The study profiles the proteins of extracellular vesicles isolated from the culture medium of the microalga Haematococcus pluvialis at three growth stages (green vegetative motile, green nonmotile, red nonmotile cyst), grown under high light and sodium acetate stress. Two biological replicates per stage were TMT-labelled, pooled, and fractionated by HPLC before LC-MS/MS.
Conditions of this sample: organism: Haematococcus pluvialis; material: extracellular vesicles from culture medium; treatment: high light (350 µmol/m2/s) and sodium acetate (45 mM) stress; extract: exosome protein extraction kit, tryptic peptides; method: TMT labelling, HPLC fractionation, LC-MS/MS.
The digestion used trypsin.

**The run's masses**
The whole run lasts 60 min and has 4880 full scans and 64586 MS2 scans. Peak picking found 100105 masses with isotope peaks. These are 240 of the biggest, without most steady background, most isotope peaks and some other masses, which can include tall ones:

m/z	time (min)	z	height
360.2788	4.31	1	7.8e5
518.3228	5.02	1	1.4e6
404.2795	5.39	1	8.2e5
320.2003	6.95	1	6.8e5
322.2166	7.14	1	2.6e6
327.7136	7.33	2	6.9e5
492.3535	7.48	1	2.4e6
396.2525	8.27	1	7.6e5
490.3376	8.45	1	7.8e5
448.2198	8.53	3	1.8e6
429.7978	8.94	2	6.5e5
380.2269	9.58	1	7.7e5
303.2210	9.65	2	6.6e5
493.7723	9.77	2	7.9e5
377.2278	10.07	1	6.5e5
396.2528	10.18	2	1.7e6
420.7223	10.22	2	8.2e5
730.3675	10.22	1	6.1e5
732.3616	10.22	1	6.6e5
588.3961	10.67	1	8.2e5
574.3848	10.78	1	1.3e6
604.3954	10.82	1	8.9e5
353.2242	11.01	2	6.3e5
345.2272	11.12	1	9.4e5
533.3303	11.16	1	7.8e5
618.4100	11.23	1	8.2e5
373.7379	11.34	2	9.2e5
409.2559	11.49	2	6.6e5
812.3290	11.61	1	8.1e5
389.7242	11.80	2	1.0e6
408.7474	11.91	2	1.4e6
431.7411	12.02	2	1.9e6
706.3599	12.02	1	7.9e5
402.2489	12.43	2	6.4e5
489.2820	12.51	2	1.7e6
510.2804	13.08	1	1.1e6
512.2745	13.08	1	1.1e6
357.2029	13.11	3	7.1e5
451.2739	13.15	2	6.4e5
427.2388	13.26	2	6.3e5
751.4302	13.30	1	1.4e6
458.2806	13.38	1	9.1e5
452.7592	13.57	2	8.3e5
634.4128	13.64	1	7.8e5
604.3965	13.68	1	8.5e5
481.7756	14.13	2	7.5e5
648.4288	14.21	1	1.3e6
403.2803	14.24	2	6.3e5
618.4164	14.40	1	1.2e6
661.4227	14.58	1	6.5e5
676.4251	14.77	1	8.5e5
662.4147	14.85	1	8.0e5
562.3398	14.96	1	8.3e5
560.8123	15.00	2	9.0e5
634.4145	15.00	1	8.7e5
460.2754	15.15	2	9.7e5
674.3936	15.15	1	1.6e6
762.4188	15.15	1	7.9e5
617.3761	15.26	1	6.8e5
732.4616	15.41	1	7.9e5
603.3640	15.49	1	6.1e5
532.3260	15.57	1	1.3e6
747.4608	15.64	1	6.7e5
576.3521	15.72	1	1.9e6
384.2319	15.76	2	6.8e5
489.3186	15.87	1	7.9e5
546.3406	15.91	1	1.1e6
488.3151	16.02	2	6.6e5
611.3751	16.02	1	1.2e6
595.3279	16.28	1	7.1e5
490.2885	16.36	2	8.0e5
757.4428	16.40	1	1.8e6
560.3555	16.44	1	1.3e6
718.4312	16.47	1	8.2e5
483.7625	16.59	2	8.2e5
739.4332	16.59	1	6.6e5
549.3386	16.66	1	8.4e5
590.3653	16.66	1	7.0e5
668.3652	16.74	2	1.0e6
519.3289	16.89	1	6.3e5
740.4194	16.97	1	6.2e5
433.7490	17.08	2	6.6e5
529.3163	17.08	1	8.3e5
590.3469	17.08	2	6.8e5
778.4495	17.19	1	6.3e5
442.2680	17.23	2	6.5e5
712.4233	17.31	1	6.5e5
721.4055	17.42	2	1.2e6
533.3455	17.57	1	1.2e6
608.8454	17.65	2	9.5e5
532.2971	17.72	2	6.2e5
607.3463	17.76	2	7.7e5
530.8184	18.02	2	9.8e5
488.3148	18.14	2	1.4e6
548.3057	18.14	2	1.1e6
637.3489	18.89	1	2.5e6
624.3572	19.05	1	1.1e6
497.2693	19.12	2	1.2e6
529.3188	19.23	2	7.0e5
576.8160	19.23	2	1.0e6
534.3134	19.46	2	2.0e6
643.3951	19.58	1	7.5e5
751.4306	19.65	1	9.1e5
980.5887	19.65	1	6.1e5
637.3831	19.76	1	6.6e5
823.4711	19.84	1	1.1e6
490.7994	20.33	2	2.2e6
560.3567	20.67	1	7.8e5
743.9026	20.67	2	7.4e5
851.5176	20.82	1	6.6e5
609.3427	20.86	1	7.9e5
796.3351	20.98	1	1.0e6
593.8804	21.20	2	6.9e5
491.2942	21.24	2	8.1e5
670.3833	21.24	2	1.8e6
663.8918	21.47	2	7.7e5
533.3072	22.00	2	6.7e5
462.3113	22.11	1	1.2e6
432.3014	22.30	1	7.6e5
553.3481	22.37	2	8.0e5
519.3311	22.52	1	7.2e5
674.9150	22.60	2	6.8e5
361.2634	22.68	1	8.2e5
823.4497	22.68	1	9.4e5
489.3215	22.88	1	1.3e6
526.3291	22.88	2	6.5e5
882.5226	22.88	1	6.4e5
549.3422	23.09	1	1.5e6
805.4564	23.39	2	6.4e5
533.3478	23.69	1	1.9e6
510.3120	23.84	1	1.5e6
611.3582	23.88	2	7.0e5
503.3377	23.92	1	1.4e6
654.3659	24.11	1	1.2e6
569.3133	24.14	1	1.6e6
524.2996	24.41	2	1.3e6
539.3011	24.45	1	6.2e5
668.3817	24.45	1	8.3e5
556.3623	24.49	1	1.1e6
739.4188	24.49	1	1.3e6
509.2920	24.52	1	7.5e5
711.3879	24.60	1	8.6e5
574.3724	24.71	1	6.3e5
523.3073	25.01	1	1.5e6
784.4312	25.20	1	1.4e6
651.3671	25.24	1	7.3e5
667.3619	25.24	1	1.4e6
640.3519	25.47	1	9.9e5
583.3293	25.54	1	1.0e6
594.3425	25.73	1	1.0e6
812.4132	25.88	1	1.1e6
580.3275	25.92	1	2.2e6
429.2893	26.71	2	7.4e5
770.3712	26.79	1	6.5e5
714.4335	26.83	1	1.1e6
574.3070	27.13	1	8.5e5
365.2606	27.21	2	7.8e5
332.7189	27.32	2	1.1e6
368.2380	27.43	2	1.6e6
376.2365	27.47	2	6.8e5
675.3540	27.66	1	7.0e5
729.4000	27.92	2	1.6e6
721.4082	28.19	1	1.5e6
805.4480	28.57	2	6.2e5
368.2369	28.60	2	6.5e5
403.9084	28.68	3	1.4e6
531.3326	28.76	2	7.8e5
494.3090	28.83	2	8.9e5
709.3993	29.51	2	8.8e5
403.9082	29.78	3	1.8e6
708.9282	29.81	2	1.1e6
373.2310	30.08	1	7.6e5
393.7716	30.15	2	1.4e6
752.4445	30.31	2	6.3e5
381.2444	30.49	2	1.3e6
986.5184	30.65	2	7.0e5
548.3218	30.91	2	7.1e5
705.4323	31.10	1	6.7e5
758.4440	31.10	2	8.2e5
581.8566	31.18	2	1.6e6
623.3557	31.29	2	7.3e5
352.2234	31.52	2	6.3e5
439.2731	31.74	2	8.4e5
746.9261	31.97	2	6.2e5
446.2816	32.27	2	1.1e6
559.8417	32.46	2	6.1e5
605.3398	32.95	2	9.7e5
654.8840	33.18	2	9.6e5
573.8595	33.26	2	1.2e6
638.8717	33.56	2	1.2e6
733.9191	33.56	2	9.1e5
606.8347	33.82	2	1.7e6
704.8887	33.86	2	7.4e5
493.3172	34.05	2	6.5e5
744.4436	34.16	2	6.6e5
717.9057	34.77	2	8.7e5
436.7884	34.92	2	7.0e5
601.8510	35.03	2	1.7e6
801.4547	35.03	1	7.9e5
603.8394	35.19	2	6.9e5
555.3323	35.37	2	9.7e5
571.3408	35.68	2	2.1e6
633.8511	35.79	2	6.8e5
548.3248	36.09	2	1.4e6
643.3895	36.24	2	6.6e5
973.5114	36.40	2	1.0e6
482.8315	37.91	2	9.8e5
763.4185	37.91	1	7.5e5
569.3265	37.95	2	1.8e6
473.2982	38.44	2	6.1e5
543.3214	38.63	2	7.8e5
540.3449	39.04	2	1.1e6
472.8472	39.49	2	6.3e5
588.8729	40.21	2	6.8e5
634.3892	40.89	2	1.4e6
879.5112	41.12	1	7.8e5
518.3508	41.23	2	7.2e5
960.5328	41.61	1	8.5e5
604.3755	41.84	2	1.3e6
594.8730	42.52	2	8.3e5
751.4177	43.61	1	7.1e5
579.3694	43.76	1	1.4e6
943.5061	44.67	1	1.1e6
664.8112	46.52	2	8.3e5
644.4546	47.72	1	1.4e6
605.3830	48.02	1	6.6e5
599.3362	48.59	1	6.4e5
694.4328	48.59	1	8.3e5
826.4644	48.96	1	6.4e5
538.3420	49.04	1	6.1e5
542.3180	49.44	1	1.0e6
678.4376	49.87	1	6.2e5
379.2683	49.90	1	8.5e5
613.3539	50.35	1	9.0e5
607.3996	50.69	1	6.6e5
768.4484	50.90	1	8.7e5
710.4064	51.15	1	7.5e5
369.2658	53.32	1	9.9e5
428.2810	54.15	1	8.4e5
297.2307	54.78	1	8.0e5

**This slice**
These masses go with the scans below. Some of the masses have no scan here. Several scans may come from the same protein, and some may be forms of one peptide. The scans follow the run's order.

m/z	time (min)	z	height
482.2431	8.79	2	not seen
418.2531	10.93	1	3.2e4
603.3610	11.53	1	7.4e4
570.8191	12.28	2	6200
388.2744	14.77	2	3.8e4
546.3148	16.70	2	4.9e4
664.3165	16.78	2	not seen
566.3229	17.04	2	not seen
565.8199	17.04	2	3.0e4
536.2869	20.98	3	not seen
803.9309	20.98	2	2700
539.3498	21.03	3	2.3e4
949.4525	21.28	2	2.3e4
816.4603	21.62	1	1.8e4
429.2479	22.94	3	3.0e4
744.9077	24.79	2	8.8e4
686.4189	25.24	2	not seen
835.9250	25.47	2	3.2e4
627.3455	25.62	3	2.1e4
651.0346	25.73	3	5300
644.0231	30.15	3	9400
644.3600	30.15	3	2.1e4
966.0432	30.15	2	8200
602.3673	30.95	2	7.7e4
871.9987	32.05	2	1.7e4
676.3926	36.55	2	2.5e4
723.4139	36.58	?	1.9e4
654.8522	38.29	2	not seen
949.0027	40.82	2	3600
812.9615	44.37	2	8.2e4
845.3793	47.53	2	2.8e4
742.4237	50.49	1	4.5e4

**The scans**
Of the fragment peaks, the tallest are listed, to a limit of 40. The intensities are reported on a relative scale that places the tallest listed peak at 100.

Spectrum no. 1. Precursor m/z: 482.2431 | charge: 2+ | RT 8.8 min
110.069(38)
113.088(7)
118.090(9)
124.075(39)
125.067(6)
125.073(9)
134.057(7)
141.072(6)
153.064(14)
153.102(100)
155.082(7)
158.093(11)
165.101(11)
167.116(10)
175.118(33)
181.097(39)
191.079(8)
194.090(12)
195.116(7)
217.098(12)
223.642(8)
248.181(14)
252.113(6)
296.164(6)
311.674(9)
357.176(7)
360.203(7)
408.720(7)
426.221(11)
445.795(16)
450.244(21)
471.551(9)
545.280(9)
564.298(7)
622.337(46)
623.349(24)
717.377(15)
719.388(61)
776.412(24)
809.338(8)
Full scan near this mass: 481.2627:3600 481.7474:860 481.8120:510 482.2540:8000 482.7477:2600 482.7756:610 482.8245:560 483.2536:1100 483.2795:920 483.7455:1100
Peak identities: none
Peptide candidates: no confident match

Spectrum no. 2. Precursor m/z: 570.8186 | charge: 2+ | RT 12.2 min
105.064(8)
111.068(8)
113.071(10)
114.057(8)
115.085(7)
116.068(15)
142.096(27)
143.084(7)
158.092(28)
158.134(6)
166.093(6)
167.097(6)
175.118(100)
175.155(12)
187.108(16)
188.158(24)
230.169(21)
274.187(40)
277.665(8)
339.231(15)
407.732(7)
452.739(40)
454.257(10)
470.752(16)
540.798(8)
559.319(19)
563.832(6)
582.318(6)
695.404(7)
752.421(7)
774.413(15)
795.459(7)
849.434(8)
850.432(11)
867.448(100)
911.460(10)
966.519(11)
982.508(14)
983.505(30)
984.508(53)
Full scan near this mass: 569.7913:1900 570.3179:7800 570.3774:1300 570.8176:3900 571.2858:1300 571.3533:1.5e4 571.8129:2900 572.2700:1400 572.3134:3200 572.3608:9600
Peak identities: y_1 at 175.118 | y_2 at 274.187 | y_5 at 559.319 | y_7 at 774.413 | b_2 at 454.257 | b_3 at 582.318 | b_4 at 695.404 | b_5 at 752.421 | b_6 at 867.448 | b_7 at 966.519 | y_1-NH3 at 158.092 | b_6-H2O at 849.434 | b_6-NH3 at 850.432 | a_1 at 339.231 | intact tag at 230.169
Peptide candidates:
* [TMT6plex]-HSQLGDVR, probability 0.99

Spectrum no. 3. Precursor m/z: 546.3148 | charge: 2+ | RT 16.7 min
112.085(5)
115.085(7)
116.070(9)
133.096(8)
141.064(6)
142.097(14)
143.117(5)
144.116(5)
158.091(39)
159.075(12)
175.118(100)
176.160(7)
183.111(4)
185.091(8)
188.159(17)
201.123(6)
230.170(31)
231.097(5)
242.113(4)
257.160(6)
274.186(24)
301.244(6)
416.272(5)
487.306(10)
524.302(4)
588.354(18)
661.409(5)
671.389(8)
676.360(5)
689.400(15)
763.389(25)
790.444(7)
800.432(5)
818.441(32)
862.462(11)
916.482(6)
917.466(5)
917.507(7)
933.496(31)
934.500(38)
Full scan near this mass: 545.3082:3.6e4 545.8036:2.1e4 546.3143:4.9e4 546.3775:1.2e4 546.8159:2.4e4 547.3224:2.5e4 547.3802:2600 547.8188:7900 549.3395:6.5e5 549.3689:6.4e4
Peak identities: y_1 at 175.118 | y_2 at 274.186 | y_6 at 676.360 | y_7 at 763.389 | b_2 at 416.272 | b_3 at 487.306 | b_4 at 588.354 | b_5 at 689.400 | b_6 at 818.441 | b_7 at 917.507 | y_1-NH3 at 158.091 | y_2-NH3 at 257.160 | b_5-H2O at 671.389 | b_6-H2O at 800.432 | a_1 at 301.244 | a_5 at 661.409 | a_6 at 790.444 | internal SA-H2O at 141.064 | internal SA at 159.075 | internal TE at 231.097 | imm(R-NH3) at 112.085 | intact tag at 230.170
Peptide candidates:
* [TMT6plex]-VSATTEVR, probability 0.99

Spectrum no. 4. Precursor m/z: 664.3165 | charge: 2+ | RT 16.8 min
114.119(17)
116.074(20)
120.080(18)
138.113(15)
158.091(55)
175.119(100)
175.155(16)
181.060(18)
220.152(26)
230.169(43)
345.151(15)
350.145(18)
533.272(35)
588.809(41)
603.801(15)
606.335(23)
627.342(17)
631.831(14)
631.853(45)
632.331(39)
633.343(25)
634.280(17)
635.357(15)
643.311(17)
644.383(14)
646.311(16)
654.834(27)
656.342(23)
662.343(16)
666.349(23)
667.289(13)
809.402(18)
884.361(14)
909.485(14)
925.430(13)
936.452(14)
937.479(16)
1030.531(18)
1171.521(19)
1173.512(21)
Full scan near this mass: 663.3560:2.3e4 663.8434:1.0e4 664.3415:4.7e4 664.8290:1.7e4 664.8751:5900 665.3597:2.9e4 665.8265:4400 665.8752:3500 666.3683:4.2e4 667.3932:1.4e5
Peak identities: y_1 at 175.119 | y_5 at 667.289 | b_3 at 533.272 | b_6 at 936.452 | y_1-NH3 at 158.091 | imm(F) at 120.080 | intact tag at 230.169
Peptide candidates:
* [TMT6plex]-STDQFQC[Carbamidomethyl]GR, probability 0.95

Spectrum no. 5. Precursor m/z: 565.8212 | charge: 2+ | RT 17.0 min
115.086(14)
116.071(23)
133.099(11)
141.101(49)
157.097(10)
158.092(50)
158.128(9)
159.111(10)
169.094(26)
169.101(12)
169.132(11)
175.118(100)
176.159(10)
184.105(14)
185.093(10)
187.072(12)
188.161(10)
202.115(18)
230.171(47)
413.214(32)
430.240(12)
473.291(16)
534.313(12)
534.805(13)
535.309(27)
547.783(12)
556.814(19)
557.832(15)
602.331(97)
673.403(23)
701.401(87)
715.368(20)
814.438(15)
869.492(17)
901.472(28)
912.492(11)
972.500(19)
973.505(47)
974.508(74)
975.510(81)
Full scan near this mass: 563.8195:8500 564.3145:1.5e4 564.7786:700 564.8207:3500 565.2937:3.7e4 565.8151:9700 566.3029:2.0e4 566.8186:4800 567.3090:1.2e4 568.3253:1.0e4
Peak identities: y_1 at 175.118 | y_4 at 430.240 | y_7 at 715.368 | y_8 at 814.438 | b_3 at 473.291 | b_4 at 602.331 | b_5 at 701.401 | b_7 at 869.492 | y_1-NH3 at 158.092 | y_4-NH3 at 413.214 | a_5 at 673.403 | parent-H2O^2 at 556.814 | internal VG at 157.097 | internal GE at 187.072 | intact tag at 230.171
Peptide candidates:
* [TMT6plex]-SVGEVPASR, probability 0.99

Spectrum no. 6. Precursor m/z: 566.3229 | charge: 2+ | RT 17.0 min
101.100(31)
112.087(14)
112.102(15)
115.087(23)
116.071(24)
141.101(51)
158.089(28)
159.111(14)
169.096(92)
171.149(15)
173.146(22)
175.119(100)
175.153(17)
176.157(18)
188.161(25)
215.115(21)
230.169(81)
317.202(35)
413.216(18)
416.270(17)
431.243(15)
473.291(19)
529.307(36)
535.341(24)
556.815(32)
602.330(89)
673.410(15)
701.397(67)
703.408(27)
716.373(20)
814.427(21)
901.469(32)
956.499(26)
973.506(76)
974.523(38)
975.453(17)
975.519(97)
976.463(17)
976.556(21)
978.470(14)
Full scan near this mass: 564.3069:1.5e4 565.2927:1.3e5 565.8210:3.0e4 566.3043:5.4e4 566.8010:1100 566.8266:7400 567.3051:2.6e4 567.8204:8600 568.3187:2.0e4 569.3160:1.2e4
Peak identities: y_1 at 175.119 | y_5 at 529.307 | y_8 at 814.427 | b_1 at 317.202 | b_2 at 416.270 | b_3 at 473.291 | b_4 at 602.330 | b_5 at 701.397 | y_4-NH3 at 413.216 | a_5 at 673.410 | parent-H2O^2 at 556.815 | imm(R-NH3) at 112.087 | intact tag at 230.169
Peptide candidates:
* [TMT6plex]-SVGEVPASR isolated at M+1, probability 0.99

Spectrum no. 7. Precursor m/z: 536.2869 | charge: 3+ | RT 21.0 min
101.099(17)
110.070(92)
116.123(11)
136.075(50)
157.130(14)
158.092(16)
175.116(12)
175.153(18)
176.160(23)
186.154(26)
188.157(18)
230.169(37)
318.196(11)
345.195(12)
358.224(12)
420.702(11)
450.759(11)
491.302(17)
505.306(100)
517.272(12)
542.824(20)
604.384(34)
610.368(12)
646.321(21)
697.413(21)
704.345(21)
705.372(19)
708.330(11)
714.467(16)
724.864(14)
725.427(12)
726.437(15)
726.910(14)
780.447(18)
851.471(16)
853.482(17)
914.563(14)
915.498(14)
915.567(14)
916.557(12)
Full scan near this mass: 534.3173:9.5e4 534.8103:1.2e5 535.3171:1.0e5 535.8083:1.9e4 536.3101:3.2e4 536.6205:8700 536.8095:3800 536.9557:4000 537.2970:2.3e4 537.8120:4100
Peak identities: y_2 at 491.302 | y_3 at 604.384 | b_3 at 517.272 | b_4 at 646.321 | b_6^2 at 420.702 | imm(H) at 110.070 | imm(Y) at 136.075 | intact tag at 230.169
Peptide candidates:
* [TMT6plex]-EASEGHYIDK[TMT6plex], probability 0.98

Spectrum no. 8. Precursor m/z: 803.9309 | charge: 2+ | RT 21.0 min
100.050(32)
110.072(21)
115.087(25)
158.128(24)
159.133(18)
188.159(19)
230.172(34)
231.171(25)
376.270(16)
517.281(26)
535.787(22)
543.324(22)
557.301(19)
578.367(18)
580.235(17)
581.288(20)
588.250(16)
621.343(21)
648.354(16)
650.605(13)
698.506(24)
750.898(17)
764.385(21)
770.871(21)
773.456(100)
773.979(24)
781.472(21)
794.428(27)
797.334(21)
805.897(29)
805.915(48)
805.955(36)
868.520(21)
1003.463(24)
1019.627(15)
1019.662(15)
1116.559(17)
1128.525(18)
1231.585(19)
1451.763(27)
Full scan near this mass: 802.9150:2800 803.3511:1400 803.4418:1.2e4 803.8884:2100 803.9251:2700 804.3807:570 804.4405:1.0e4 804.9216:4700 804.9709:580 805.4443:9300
Peak identities: y_1 at 376.270 | b_3 at 517.281 | b_7 at 1003.463 | b_8 at 1116.559 | b_9 at 1231.585 | imm(H) at 110.072 | intact tag at 230.172
Peptide candidates:
* [TMT6plex]-EASEGHYIDK[TMT6plex], probability 0.90

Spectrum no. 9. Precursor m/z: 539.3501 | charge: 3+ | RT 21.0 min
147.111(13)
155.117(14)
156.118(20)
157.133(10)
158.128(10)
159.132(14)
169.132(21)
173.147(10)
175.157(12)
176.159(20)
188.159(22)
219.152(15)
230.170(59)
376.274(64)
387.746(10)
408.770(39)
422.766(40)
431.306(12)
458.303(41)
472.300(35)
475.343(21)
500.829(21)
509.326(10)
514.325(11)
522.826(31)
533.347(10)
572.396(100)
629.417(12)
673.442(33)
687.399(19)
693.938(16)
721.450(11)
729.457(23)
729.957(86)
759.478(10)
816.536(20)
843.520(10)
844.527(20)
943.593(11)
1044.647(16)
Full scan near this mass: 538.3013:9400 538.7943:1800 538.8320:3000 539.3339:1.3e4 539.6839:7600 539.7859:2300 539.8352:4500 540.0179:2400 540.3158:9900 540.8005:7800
Peak identities: y_1 at 376.274 | y_2 at 475.343 | y_3 at 572.396 | y_4 at 673.442 | b_4 at 844.527 | b_4^2 at 422.766 | b_5 at 943.593 | b_5^2 at 472.300 | b_6 at 1044.647 | b_6^2 at 522.826 | a_4 at 816.536 | parent-H2O^3 at 533.347 | intact tag at 230.170
Peptide candidates:
* [TMT6plex]-K[TMT6plex]EGAVTPVK[TMT6plex], probability 0.99

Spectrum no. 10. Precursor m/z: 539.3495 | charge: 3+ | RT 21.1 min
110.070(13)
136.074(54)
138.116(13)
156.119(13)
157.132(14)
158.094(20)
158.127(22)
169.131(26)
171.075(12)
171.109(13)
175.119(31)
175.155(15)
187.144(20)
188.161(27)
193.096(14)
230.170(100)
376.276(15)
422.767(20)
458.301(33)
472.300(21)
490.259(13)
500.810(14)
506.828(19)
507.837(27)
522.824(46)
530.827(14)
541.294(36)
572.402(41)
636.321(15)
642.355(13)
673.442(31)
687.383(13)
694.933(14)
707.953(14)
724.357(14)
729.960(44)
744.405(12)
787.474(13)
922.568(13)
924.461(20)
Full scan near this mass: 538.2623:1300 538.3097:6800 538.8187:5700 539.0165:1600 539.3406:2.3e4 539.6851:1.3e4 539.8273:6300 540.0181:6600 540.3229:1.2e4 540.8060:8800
Same precursor as scan 9 and at about the same time. The peaks in common include that scan's b_4^2, b_5^2, b_6^2, y_1 and y_4.
Peak identities: y_1 at 376.276 | y_4 at 673.442 | b_4^2 at 422.767 | b_5^2 at 472.300 | b_6^2 at 522.824 | intact tag at 230.170
Peptide candidates:
* [TMT6plex]-K[TMT6plex]EGAVTPVK[TMT6plex], probability 0.95

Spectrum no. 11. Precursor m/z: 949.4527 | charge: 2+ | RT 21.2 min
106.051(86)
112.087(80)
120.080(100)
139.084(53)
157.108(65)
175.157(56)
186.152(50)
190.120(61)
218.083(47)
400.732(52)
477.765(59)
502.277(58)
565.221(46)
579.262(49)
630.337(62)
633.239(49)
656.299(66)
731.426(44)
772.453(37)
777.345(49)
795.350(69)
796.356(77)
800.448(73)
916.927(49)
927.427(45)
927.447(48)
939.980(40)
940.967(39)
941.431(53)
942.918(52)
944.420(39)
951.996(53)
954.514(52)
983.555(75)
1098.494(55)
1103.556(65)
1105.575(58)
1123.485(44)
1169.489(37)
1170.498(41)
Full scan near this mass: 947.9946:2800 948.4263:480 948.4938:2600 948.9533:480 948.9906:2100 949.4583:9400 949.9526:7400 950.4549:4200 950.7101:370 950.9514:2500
Peak identities: y_6 at 795.350 | y_10 at 1169.489 | b_3 at 502.277 | b_4 at 630.337 | b_6 at 800.448 | b_9 at 1103.556 | y_1-H2O at 157.108 | imm(R-NH3) at 112.087 | imm(F) at 120.080 | y_10 13C at 1170.498
Peptide candidates:
* [TMT6plex]-GNTQVASTDQFQC[Carbamidomethyl]GR, probability 0.90

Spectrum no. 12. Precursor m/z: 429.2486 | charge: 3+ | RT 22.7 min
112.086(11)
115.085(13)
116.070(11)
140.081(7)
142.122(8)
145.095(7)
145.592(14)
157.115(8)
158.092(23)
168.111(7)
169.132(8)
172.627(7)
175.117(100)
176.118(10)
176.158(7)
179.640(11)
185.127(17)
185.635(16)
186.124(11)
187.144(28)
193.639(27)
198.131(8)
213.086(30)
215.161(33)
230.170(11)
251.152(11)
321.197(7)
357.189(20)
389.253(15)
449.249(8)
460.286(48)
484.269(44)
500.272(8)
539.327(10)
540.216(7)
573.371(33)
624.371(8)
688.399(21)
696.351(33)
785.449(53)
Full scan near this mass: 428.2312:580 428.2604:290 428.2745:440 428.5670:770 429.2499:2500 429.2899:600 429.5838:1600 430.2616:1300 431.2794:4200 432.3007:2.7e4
Peak identities: y_1 at 175.117 | y_3 at 389.253 | y_4 at 460.286 | y_5 at 573.371 | y_6 at 688.399 | y_7 at 785.449 | b_1^2 at 193.639 | b_2^2 at 251.152 | b_4^2 at 357.189 | b_6^2 at 449.249 | y_1-NH3 at 158.092 | y_3-H2O^2 at 186.124 | b_2-NH3 at 484.269 | b_4-NH3 at 696.351 | internal LA at 185.127 | internal DP at 213.086 | imm(R-NH3) at 112.086 | intact tag at 230.170
Peptide candidates:
* [TMT6plex]-RDPDLATLR, probability 0.99

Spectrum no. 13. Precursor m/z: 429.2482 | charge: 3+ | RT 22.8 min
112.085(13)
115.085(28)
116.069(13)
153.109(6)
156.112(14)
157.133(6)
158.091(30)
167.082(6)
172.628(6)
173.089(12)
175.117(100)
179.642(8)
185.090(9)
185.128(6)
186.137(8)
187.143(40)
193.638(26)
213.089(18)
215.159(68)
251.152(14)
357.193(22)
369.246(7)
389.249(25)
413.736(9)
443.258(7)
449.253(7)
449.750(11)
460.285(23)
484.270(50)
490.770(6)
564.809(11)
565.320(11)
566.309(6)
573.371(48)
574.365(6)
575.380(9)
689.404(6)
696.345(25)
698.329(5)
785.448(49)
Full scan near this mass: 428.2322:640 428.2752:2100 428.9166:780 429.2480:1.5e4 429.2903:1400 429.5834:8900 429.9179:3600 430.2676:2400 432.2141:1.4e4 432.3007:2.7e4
The same precursor as scan 12 and at about the same time. Shared peaks include scan 12's b_2^2, b_4^2, b_6^2, y_1, y_3, y_4, y_5 and y_7.
Peak identities: y_1 at 175.117 | y_3 at 389.249 | y_4 at 460.285 | y_5 at 573.371 | y_7 at 785.448 | b_1^2 at 193.638 | b_2^2 at 251.152 | b_4^2 at 357.193 | b_5^2 at 413.736 | b_6^2 at 449.253 | y_1-NH3 at 158.091 | y_4-NH3 at 443.258 | b_2-NH3 at 484.270 | b_4-NH3 at 696.345 | b_7-H2O^2 at 490.770 | internal LA-CO at 157.133 | internal LA at 185.128 | imm(R-NH3) at 112.085
Peptide candidates:
* [TMT6plex]-RDPDLATLR, probability 0.90

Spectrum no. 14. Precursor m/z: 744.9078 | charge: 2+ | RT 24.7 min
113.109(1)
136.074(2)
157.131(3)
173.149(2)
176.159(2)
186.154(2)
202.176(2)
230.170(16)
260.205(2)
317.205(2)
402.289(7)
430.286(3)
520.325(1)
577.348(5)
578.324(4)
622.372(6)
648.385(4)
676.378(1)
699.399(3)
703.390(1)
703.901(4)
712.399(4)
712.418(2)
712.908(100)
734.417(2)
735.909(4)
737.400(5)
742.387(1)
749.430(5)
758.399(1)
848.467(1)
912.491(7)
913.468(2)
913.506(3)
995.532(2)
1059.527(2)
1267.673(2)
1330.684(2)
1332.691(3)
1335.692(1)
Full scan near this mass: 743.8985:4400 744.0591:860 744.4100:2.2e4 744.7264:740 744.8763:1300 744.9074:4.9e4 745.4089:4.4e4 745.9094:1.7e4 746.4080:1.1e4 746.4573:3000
Peak identities: y_3 at 520.325 | y_4 at 577.348 | y_5 at 648.385 | y_6 at 749.430 | y_7 at 912.491 | y_8 at 1059.527 | b_2 at 430.286 | y_8-CH4SO at 995.532 | b_6-CH4SO at 848.467 | a_2 at 402.289 | parent-CH4SO^2 at 712.908 | parent-H2O^2 at 735.909 | imm(Y) at 136.074 | intact tag at 230.170
Peptide candidates:
* [TMT6plex]-SIM[Oxidation]YTAGSGK[TMT6plex], probability 0.99

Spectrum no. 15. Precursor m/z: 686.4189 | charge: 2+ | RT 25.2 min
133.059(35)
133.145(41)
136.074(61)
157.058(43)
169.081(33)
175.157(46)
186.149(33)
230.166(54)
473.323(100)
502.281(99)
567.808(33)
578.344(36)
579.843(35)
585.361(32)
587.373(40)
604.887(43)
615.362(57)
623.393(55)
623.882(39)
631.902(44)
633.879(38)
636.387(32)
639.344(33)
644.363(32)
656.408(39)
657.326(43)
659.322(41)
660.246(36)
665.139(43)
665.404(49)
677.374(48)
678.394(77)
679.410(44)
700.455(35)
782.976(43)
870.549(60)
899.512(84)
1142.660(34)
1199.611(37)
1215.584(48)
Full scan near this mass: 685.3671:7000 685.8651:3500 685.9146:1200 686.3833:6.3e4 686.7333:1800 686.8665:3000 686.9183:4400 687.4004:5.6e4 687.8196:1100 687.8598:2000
Peak identities: y_2 at 473.323 | y_4 at 700.455 | y_6 at 870.549 | b_3 at 502.281 | b_4 at 615.362 | b_7 at 899.512 | a_4 at 587.373
Peptide candidates:
* [TMT6plex]-GSQLGQVPK[TMT6plex], probability 0.40

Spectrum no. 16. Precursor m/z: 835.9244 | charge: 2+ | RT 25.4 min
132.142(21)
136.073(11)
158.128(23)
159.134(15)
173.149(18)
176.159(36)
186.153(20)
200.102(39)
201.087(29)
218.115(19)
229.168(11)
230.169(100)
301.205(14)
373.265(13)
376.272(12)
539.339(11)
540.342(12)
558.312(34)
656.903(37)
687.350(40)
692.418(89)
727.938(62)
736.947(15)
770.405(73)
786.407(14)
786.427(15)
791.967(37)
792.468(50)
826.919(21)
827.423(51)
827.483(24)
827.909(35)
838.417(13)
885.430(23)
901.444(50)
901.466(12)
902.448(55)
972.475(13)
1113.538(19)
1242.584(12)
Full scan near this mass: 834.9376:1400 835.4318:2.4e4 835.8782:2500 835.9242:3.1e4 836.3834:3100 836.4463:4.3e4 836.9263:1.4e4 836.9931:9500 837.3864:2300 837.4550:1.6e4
Peak identities: y_1 at 376.272 | y_2 at 539.339 | y_4 at 770.405 | y_5 at 885.430 | y_7 at 1113.538 | y_8 at 1242.584 | b_1 at 301.205 | b_3 at 558.312 | b_4 at 687.350 | b_5 at 786.427 | b_6 at 901.444 | b_7 at 972.475 | parent-H2O^2 at 826.919 | parent-NH3^2 at 827.423 | imm(Y) at 136.073 | intact tag at 230.169 | b_6 13C at 902.448
Peptide candidates:
* [TMT6plex]-AQEEVDAC[Carbamidomethyl]YK[TMT6plex], probability 0.99

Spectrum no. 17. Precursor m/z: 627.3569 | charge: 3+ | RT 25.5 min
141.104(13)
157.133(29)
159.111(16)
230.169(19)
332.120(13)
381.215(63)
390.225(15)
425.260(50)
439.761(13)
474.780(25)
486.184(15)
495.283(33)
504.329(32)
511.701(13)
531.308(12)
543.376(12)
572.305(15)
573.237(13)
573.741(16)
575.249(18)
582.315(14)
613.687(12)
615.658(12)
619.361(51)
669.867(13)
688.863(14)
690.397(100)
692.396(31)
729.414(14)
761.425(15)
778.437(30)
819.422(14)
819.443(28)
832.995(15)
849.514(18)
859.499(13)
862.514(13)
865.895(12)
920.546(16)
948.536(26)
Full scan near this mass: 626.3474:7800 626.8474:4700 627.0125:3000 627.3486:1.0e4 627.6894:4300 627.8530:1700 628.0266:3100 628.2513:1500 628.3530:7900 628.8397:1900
Peak identities: y_2 at 504.329 | y_3 at 619.361 | y_4 at 690.397 | y_5 at 819.443 | b_2 at 495.283 | b_5 at 778.437 | b_7 at 948.536 | b_7^2 at 474.780 | b_8^2 at 531.308 | b_11^2 at 688.863 | b_5-NH3 at 761.425 | b_5-NH3^2 at 381.215 | b_6-H2O at 859.499 | a_7 at 920.546 | intact tag at 230.169
Peptide candidates:
* [TMT6plex]-HQPVSVAIEADQK[TMT6plex], probability 0.99

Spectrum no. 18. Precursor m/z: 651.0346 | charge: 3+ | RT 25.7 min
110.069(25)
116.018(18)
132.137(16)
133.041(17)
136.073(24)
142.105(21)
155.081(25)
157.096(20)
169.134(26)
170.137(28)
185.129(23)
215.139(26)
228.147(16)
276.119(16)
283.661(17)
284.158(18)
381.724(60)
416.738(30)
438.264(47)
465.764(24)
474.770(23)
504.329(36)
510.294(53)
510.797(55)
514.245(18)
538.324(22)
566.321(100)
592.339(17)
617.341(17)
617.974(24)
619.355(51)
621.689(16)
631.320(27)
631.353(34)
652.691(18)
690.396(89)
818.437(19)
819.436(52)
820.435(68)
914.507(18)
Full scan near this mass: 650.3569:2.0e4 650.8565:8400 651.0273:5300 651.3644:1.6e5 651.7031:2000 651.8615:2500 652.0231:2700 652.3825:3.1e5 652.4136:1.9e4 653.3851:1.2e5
Compared with scan 17, this peptide measures about 71.03 Da heavier. The peaks in common include scan 17's y_2, y_3, y_4 and y_5. Moved by the same mass, divided by the ion's charge: that scan's b_2 to 566.321 (b_3 here), b_7^2 to 510.294 (b_8^2 here).
Peak identities: y_2 at 504.329 | y_3 at 619.355 | y_4 at 690.396 | y_5 at 819.436 | b_2 at 438.264 | b_3 at 566.321 | b_3^2 at 283.661 | b_5^2 at 381.724 | b_7^2 at 474.770 | b_8^2 at 510.294 | b_10^2 at 631.353 | y_6-H2O at 914.507 | b_7-H2O^2 at 465.764 | a_3 at 538.324 | internal PVS at 284.158 | imm(H) at 110.069 | b_8^2 13C at 510.797
Peptide candidates:
* [TMT6plex]-AHQPVSVAIEADQK[TMT6plex], probability 0.99

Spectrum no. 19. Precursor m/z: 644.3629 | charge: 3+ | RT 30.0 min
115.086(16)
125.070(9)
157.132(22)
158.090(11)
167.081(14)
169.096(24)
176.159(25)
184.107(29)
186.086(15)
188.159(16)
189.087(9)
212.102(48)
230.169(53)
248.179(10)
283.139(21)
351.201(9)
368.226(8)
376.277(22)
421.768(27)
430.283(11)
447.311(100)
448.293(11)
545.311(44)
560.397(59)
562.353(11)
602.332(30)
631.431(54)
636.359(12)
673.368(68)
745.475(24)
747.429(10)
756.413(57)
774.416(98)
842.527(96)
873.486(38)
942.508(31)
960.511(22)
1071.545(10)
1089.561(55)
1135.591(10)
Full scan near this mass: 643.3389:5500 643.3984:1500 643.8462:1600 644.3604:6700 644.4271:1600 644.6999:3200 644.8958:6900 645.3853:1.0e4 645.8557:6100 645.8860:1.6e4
Peak identities: y_1 at 376.277 | y_2 at 447.311 | y_3 at 560.397 | y_4 at 631.431 | y_5 at 745.475 | y_6 at 842.527 | y_6^2 at 421.768 | b_2 at 430.283 | b_3 at 545.311 | b_4 at 602.332 | b_5 at 673.368 | b_6 at 774.416 | b_7 at 873.486 | b_8 at 960.511 | b_9 at 1089.561 | b_6-H2O at 756.413 | b_8-H2O at 942.508 | b_9-H2O at 1071.545 | internal NA-CO at 158.090 | internal PN-CO at 184.107 | internal NA at 186.086 | internal PN at 212.102 | internal PNA at 283.139 | intact tag at 230.169
Peptide candidates:
* [TMT6plex]-VTN[Deamidated]GATVSEPNAIAK[TMT6plex], probability 0.98

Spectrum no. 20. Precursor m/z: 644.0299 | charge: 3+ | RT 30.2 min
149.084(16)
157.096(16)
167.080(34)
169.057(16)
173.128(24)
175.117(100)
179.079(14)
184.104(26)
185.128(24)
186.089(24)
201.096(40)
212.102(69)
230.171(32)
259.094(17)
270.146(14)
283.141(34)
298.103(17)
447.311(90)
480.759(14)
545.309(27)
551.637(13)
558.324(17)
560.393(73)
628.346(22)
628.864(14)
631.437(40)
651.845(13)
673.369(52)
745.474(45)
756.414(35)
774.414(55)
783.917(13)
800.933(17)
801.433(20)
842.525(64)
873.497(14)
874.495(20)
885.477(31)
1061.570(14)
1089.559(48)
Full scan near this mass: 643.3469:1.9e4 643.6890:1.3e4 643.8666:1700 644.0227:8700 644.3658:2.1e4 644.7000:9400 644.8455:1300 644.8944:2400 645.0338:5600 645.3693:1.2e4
Compared with scan 19, the neutral mass is about 1.00 Da lighter. Shared peaks include that scan's y_2, y_3, y_4, y_5 and y_6.
Peak identities: y_2 at 447.311 | y_3 at 560.393 | y_4 at 631.437 | y_5 at 745.474 | y_6 at 842.525 | y_14^2 at 801.433 | internal PNA at 283.141
Peptide candidates:
* [TMT6plex]-VTNGATVSEPNAIAK[TMT6plex], probability 0.55

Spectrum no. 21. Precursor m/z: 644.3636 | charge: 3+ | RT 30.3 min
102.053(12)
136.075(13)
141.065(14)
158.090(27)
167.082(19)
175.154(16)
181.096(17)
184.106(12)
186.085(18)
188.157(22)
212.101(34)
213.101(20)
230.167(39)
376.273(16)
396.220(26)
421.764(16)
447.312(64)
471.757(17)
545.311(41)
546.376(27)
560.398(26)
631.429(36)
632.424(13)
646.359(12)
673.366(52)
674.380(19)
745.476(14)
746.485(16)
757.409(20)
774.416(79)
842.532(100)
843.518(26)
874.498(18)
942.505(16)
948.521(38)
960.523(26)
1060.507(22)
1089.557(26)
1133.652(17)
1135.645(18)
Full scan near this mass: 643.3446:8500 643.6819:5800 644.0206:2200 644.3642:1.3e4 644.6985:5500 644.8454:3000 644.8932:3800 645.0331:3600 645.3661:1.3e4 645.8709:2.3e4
The same precursor as scan 19 and at about the same time. Shared peaks include scan 19's b_9, y_1, y_2, y_3, y_4, y_5, y_6 and y_6^2.
Peak identities: y_1 at 376.273 | y_2 at 447.312 | y_3 at 560.398 | y_4 at 631.429 | y_5 at 745.476 | y_6 at 842.532 | y_6^2 at 421.764 | b_3 at 545.311 | b_5 at 673.366 | b_6 at 774.416 | b_8 at 960.523 | b_9 at 1089.557 | b_8-H2O at 942.505 | internal NA-CO at 158.090 | internal PN-CO at 184.106 | internal NA at 186.085 | internal PN at 212.101 | internal PNAI at 396.220 | intact tag at 230.167
Peptide candidates:
* [TMT6plex]-VTN[Deamidated]GATVSEPNAIAK[TMT6plex], probability 0.95

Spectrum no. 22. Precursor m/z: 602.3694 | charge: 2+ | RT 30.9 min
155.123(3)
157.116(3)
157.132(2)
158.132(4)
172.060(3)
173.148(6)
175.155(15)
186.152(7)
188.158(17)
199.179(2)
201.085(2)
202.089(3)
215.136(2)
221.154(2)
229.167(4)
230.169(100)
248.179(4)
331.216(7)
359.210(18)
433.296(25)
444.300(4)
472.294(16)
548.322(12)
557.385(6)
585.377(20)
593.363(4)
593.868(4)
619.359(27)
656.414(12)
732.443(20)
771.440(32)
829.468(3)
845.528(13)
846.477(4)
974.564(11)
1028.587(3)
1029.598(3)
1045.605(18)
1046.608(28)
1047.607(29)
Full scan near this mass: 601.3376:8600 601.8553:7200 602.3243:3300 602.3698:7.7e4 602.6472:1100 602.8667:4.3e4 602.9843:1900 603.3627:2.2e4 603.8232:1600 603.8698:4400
Peak identities: y_2 at 433.296 | y_3 at 548.322 | y_4 at 619.359 | y_5 at 732.443 | y_6 at 845.528 | b_1 at 359.210 | b_2 at 472.294 | b_3 at 585.377 | b_4 at 656.414 | b_5 at 771.440 | a_1 at 331.216 | a_2 at 444.300 | a_3 at 557.385 | parent-H2O^2 at 593.363 | intact tag at 230.169 | parent-H2O^2 13C at 593.868
Peptide candidates:
* [TMT6plex]-ELLADGK[TMT6plex], probability 0.98

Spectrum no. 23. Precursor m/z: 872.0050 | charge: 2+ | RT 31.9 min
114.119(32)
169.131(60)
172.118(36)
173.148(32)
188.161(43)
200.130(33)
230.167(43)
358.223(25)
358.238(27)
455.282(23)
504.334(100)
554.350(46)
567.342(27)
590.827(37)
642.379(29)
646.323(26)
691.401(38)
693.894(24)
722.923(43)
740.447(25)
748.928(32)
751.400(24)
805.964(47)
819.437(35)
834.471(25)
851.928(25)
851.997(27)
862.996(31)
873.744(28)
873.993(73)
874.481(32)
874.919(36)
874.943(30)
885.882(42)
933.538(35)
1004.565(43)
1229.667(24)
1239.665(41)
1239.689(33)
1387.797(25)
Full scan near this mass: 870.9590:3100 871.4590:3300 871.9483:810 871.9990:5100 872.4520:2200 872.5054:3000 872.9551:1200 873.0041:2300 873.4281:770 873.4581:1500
Against scan 17, the neutral mass is about 137.05 Da lighter. Recurring here: that scan's y_2 and y_5. Moved by the same mass: that scan's b_2 to 358.223 (b_1 here).
Peak identities: y_2 at 504.334 | y_5 at 819.437 | b_1 at 358.223 | b_2 at 455.282 | b_3 at 554.350 | b_5 at 740.447 | b_10 at 1239.689 | parent-H2O^2 at 862.996
Peptide candidates:
* [TMT6plex]-QPVSVAIEADQK[TMT6plex], probability 0.99

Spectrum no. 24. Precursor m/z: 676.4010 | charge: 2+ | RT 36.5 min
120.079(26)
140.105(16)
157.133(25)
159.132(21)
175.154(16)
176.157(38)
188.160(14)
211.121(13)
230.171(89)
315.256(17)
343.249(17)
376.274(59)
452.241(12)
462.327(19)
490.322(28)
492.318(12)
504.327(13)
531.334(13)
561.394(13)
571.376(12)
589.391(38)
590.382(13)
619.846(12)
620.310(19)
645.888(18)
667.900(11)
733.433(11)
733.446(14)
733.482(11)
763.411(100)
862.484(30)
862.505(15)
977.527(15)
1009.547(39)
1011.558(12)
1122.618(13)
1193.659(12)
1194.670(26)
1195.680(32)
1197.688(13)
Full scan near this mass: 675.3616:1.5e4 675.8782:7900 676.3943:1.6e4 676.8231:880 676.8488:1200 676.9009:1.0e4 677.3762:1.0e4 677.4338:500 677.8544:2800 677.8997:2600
Peak identities: y_1 at 376.274 | y_6 at 763.411 | y_7 at 862.484 | y_8 at 1009.547 | b_1 at 343.249 | b_2 at 490.322 | b_3 at 589.391 | b_5 at 733.446 | b_3-H2O at 571.376 | a_1 at 315.256 | a_2 at 462.327 | a_3 at 561.394 | imm(F) at 120.079 | intact tag at 230.171
Peptide candidates:
* [TMT6plex]-LFVSGGADK[TMT6plex], probability 0.98

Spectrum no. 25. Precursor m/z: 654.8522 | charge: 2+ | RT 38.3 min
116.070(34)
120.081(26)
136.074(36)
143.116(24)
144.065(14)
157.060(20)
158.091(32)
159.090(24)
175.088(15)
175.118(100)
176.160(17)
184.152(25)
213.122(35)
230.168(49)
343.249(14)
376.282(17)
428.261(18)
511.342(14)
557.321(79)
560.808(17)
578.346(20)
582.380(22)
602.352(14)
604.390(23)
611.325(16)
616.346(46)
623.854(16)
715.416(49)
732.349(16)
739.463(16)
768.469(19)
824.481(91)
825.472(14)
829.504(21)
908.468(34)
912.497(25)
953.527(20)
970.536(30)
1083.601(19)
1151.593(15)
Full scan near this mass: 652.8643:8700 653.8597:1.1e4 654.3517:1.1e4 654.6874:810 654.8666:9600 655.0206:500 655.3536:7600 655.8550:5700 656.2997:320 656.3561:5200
Peak identities: none
Peptide candidates: unassigned

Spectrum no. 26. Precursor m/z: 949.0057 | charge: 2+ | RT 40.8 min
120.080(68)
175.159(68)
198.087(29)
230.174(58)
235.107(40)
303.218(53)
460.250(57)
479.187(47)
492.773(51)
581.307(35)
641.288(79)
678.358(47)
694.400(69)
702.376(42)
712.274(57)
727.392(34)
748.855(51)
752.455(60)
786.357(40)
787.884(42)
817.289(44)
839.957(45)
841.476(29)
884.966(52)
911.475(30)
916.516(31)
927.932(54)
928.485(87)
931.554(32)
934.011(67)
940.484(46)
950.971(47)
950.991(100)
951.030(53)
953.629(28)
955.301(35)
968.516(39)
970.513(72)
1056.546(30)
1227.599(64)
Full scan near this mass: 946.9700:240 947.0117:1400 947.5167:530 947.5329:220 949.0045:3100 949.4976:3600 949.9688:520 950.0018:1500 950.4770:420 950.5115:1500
Peak identities: y_7 at 702.376 | y_9 at 928.485 | y_10 at 1056.546 | b_3 at 581.307 | b_4 at 694.400 | b_5 at 841.476 | y_9-NH3 at 911.475 | a_1 at 303.218 | parent-NH3^2 at 940.484 | imm(F) at 120.080
Peptide candidates:
* [TMT6plex]-TSYLFQPEAGTGQLR, probability 0.90

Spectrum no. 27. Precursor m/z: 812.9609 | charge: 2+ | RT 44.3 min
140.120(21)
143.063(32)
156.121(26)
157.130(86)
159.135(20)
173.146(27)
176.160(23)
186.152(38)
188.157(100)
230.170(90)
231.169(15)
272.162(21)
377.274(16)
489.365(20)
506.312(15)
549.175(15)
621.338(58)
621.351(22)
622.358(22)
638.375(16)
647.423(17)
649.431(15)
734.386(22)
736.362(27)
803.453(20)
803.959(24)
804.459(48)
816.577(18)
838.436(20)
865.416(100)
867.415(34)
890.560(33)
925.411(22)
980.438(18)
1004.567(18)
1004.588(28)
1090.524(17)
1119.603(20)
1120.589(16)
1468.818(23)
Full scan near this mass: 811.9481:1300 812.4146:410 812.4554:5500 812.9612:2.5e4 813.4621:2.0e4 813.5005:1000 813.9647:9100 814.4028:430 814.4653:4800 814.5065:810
Peak identities: y_2 at 489.365 | y_4 at 647.423 | y_7 at 1004.588 | y_8 at 1119.603 | b_2 at 506.312 | b_3 at 621.351 | b_4 at 736.362 | b_5 at 865.416 | parent-H2O^2 at 803.959 | parent-NH3^2 at 804.459 | internal LSA at 272.162 | intact tag at 230.170
Peptide candidates:
* [TMT6plex]-LYDDELSAIK[TMT6plex], probability 0.99

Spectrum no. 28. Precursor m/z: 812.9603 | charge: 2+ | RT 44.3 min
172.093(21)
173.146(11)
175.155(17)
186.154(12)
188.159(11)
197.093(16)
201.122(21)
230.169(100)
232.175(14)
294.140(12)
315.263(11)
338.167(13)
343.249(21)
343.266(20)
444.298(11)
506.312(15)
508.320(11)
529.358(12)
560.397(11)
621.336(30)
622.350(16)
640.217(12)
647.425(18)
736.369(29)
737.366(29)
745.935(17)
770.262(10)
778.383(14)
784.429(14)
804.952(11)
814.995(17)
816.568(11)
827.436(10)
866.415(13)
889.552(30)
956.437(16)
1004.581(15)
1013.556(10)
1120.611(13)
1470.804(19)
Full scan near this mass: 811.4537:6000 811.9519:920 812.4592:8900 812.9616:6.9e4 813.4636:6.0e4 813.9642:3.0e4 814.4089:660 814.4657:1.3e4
Same precursor as scan 27 and at about the same time. The peaks in common include that scan's b_2, b_3, b_4, y_4 and y_7.
Peak identities: y_3 at 560.397 | y_4 at 647.425 | y_6 at 889.552 | y_7 at 1004.581 | b_1 at 343.249 | b_2 at 506.312 | b_3 at 621.336 | b_4 at 736.369 | a_1 at 315.263 | intact tag at 230.169
Peptide candidates:
* [TMT6plex]-LYDDELSAIK[TMT6plex], probability 0.99

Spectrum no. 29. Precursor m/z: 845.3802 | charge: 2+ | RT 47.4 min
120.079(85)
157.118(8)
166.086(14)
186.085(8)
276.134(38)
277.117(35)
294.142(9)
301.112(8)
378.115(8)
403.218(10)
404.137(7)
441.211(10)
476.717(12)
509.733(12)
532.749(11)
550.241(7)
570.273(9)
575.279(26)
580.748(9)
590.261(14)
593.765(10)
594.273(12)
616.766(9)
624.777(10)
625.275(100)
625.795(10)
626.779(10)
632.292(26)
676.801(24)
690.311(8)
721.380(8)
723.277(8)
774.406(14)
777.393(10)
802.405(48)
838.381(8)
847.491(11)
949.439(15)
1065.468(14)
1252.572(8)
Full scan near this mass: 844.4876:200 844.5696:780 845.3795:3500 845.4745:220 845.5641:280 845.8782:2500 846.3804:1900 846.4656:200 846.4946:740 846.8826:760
Peak identities: y_1 at 166.086 | y_2 at 294.142 | y_3 at 441.211 | b_3 at 575.279 | b_6 at 802.405 | b_7 at 949.439 | y_2-H2O at 276.134 | y_2-NH3 at 277.117 | a_6 at 774.406 | internal DNA at 301.112 | imm(F) at 120.079
Peptide candidates:
* [TMT6plex]-GC[Carbamidomethyl]QGGLM[Oxidation]DNAFQF, probability 0.99

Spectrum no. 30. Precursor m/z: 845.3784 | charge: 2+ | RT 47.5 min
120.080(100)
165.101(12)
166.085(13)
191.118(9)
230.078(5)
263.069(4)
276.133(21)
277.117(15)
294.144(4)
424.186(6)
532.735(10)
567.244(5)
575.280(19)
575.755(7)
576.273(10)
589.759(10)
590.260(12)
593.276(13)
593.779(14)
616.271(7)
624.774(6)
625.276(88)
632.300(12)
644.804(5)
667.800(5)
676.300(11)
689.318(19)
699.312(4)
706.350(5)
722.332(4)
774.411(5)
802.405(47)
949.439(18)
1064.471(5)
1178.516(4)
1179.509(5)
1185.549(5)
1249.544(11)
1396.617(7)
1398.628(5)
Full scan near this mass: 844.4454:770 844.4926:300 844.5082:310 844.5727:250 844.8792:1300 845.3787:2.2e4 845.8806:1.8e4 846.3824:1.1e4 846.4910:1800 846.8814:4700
Same precursor as scan 29 and at about the same time. Recurring here: scan 29's b_3, b_6, b_7, y_1 and y_2.
Peak identities: y_1 at 166.085 | y_2 at 294.144 | b_3 at 575.280 | b_4 at 632.300 | b_5 at 689.318 | b_6 at 802.405 | b_7 at 949.439 | b_8 at 1064.471 | b_9 at 1178.516 | b_10 at 1249.544 | b_11 at 1396.617 | y_2-H2O at 276.133 | y_2-NH3 at 277.117 | y_3-NH3 at 424.186 | b_10-CH4SO at 1185.549 | a_6 at 774.411 | internal DN at 230.078 | internal M[Oxidation]D at 263.069 | imm(F) at 120.080
Peptide candidates:
* [TMT6plex]-GC[Carbamidomethyl]QGGLM[Oxidation]DNAFQF, probability 0.99

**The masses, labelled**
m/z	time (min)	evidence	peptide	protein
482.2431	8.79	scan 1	unknown	-
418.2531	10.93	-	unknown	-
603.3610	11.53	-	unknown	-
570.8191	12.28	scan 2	[TMT6plex]-HSQLGDVR	Uncharacterized protein (A0A6A0A4N2)
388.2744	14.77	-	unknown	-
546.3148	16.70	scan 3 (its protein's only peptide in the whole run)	[TMT6plex]-VSATTEVR	Uncharacterized protein (A0A699ZAU0) (rests on one peptide)
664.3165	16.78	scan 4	[TMT6plex]-STDQFQC[Carbamidomethyl]GR	TFIIS central domain-containing protein (A0A699YAX6)
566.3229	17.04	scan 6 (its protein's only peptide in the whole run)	[TMT6plex]-SVGEVPASR isolated at M+1	FACT complex subunit (A0A699ZMU8) (rests on one peptide)
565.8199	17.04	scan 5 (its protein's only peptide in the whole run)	[TMT6plex]-SVGEVPASR	FACT complex subunit (A0A699ZMU8) (rests on one peptide)
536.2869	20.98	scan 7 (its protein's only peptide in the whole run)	[TMT6plex]-EASEGHYIDK[TMT6plex]	Small ribosomal subunit protein uS17 (A0A6A0ADS0) (rests on one peptide)
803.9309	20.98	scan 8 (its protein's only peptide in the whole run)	[TMT6plex]-EASEGHYIDK[TMT6plex]	Small ribosomal subunit protein uS17 (A0A6A0ADS0) (rests on one peptide)
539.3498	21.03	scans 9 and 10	[TMT6plex]-K[TMT6plex]EGAVTPVK[TMT6plex]	Cysteine peptidase 3 (A0A8K1NY12)
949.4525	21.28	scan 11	[TMT6plex]-GNTQVASTDQFQC[Carbamidomethyl]GR	TFIIS central domain-containing protein (A0A699YAX6)
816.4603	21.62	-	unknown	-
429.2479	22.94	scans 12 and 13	[TMT6plex]-RDPDLATLR	Uncharacterized protein (A0A6A0A4N2)
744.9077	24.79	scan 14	[TMT6plex]-SIM[Oxidation]YTAGSGK[TMT6plex]	Alpha-1,4 glucan phosphorylase (A0A699Z5S4)
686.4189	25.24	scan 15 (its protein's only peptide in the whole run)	[TMT6plex]-GSQLGQVPK[TMT6plex] (only a guess)	Uncharacterized protein (A0A6A0A0L7), if the peptide is right (rests on one peptide)
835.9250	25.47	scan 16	[TMT6plex]-AQEEVDAC[Carbamidomethyl]YK[TMT6plex]	Alpha-1,4 glucan phosphorylase (A0A699Z5S4)
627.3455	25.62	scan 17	[TMT6plex]-HQPVSVAIEADQK[TMT6plex]	Cysteine peptidase 3 (A0A8K1NY12)
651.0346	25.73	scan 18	[TMT6plex]-AHQPVSVAIEADQK[TMT6plex]	Cysteine peptidase 3 (A0A8K1NY12)
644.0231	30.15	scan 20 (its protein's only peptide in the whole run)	[TMT6plex]-VTNGATVSEPNAIAK[TMT6plex] (uncertain)	GST C-terminal domain-containing protein (A0A6A0A7T0), if the peptide is right (rests on one peptide)
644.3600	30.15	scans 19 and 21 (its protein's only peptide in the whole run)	[TMT6plex]-VTN[Deamidated]GATVSEPNAIAK[TMT6plex]	GST C-terminal domain-containing protein (A0A6A0A7T0) (rests on one peptide)
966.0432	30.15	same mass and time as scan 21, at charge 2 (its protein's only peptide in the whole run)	[TMT6plex]-VTN[Deamidated]GATVSEPNAIAK[TMT6plex]	GST C-terminal domain-containing protein (A0A6A0A7T0) (rests on one peptide)
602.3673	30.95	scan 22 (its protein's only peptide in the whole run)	[TMT6plex]-ELLADGK[TMT6plex]	Chorismate-utilising enzyme C-terminal domain-containing protein (A0A699ZL19) (rests on one peptide)
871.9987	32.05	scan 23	[TMT6plex]-QPVSVAIEADQK[TMT6plex]	Cysteine peptidase 3 (A0A8K1NY12)
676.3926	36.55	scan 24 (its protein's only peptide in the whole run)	[TMT6plex]-LFVSGGADK[TMT6plex]	WD_REPEATS_REGION domain-containing protein (A0A699Z978) (rests on one peptide)
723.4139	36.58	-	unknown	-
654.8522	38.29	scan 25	unknown	-
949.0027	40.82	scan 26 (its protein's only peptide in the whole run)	[TMT6plex]-TSYLFQPEAGTGQLR	PhoD-like phosphatase domain-containing protein (A0A699ZFS2) (rests on one peptide)
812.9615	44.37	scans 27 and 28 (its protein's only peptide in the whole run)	[TMT6plex]-LYDDELSAIK[TMT6plex]	FAD-binding FR-type domain-containing protein (A0A699ZU67) (rests on one peptide)
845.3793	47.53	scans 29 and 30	[TMT6plex]-GC[Carbamidomethyl]QGGLM[Oxidation]DNAFQF	Cysteine peptidase 3 (A0A8K1NY12)
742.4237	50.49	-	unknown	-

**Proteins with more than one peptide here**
- Scans 2, 12 and 13: 2 peptides of Uncharacterized protein (HaLaN_24044, A0A6A0A4N2, Haematococcus lacustris). These scans cover residues 279-286 and 308-316 of its 348 residues.
- Scans 4 and 11: 2 peptides of TFIIS central domain-containing protein (HaLaN_01983, A0A699YAX6, Haematococcus lacustris). These scans cover residues 76-90 of its 113 residues.
- Scans 9, 10, 17, 18, 23, 29 and 30: 5 peptides of Cysteine peptidase 3 (A0A8K1NY12, Haematococcus lacustris). These scans cover residues 158-166, 212-224 and 277-290 of its 504 residues.
- Scans 14 and 16: 2 peptides of Alpha-1,4 glucan phosphorylase (HaLaN_06173, A0A699Z5S4, Haematococcus lacustris). These scans cover residues 103-112 and 121-130 of its 154 residues.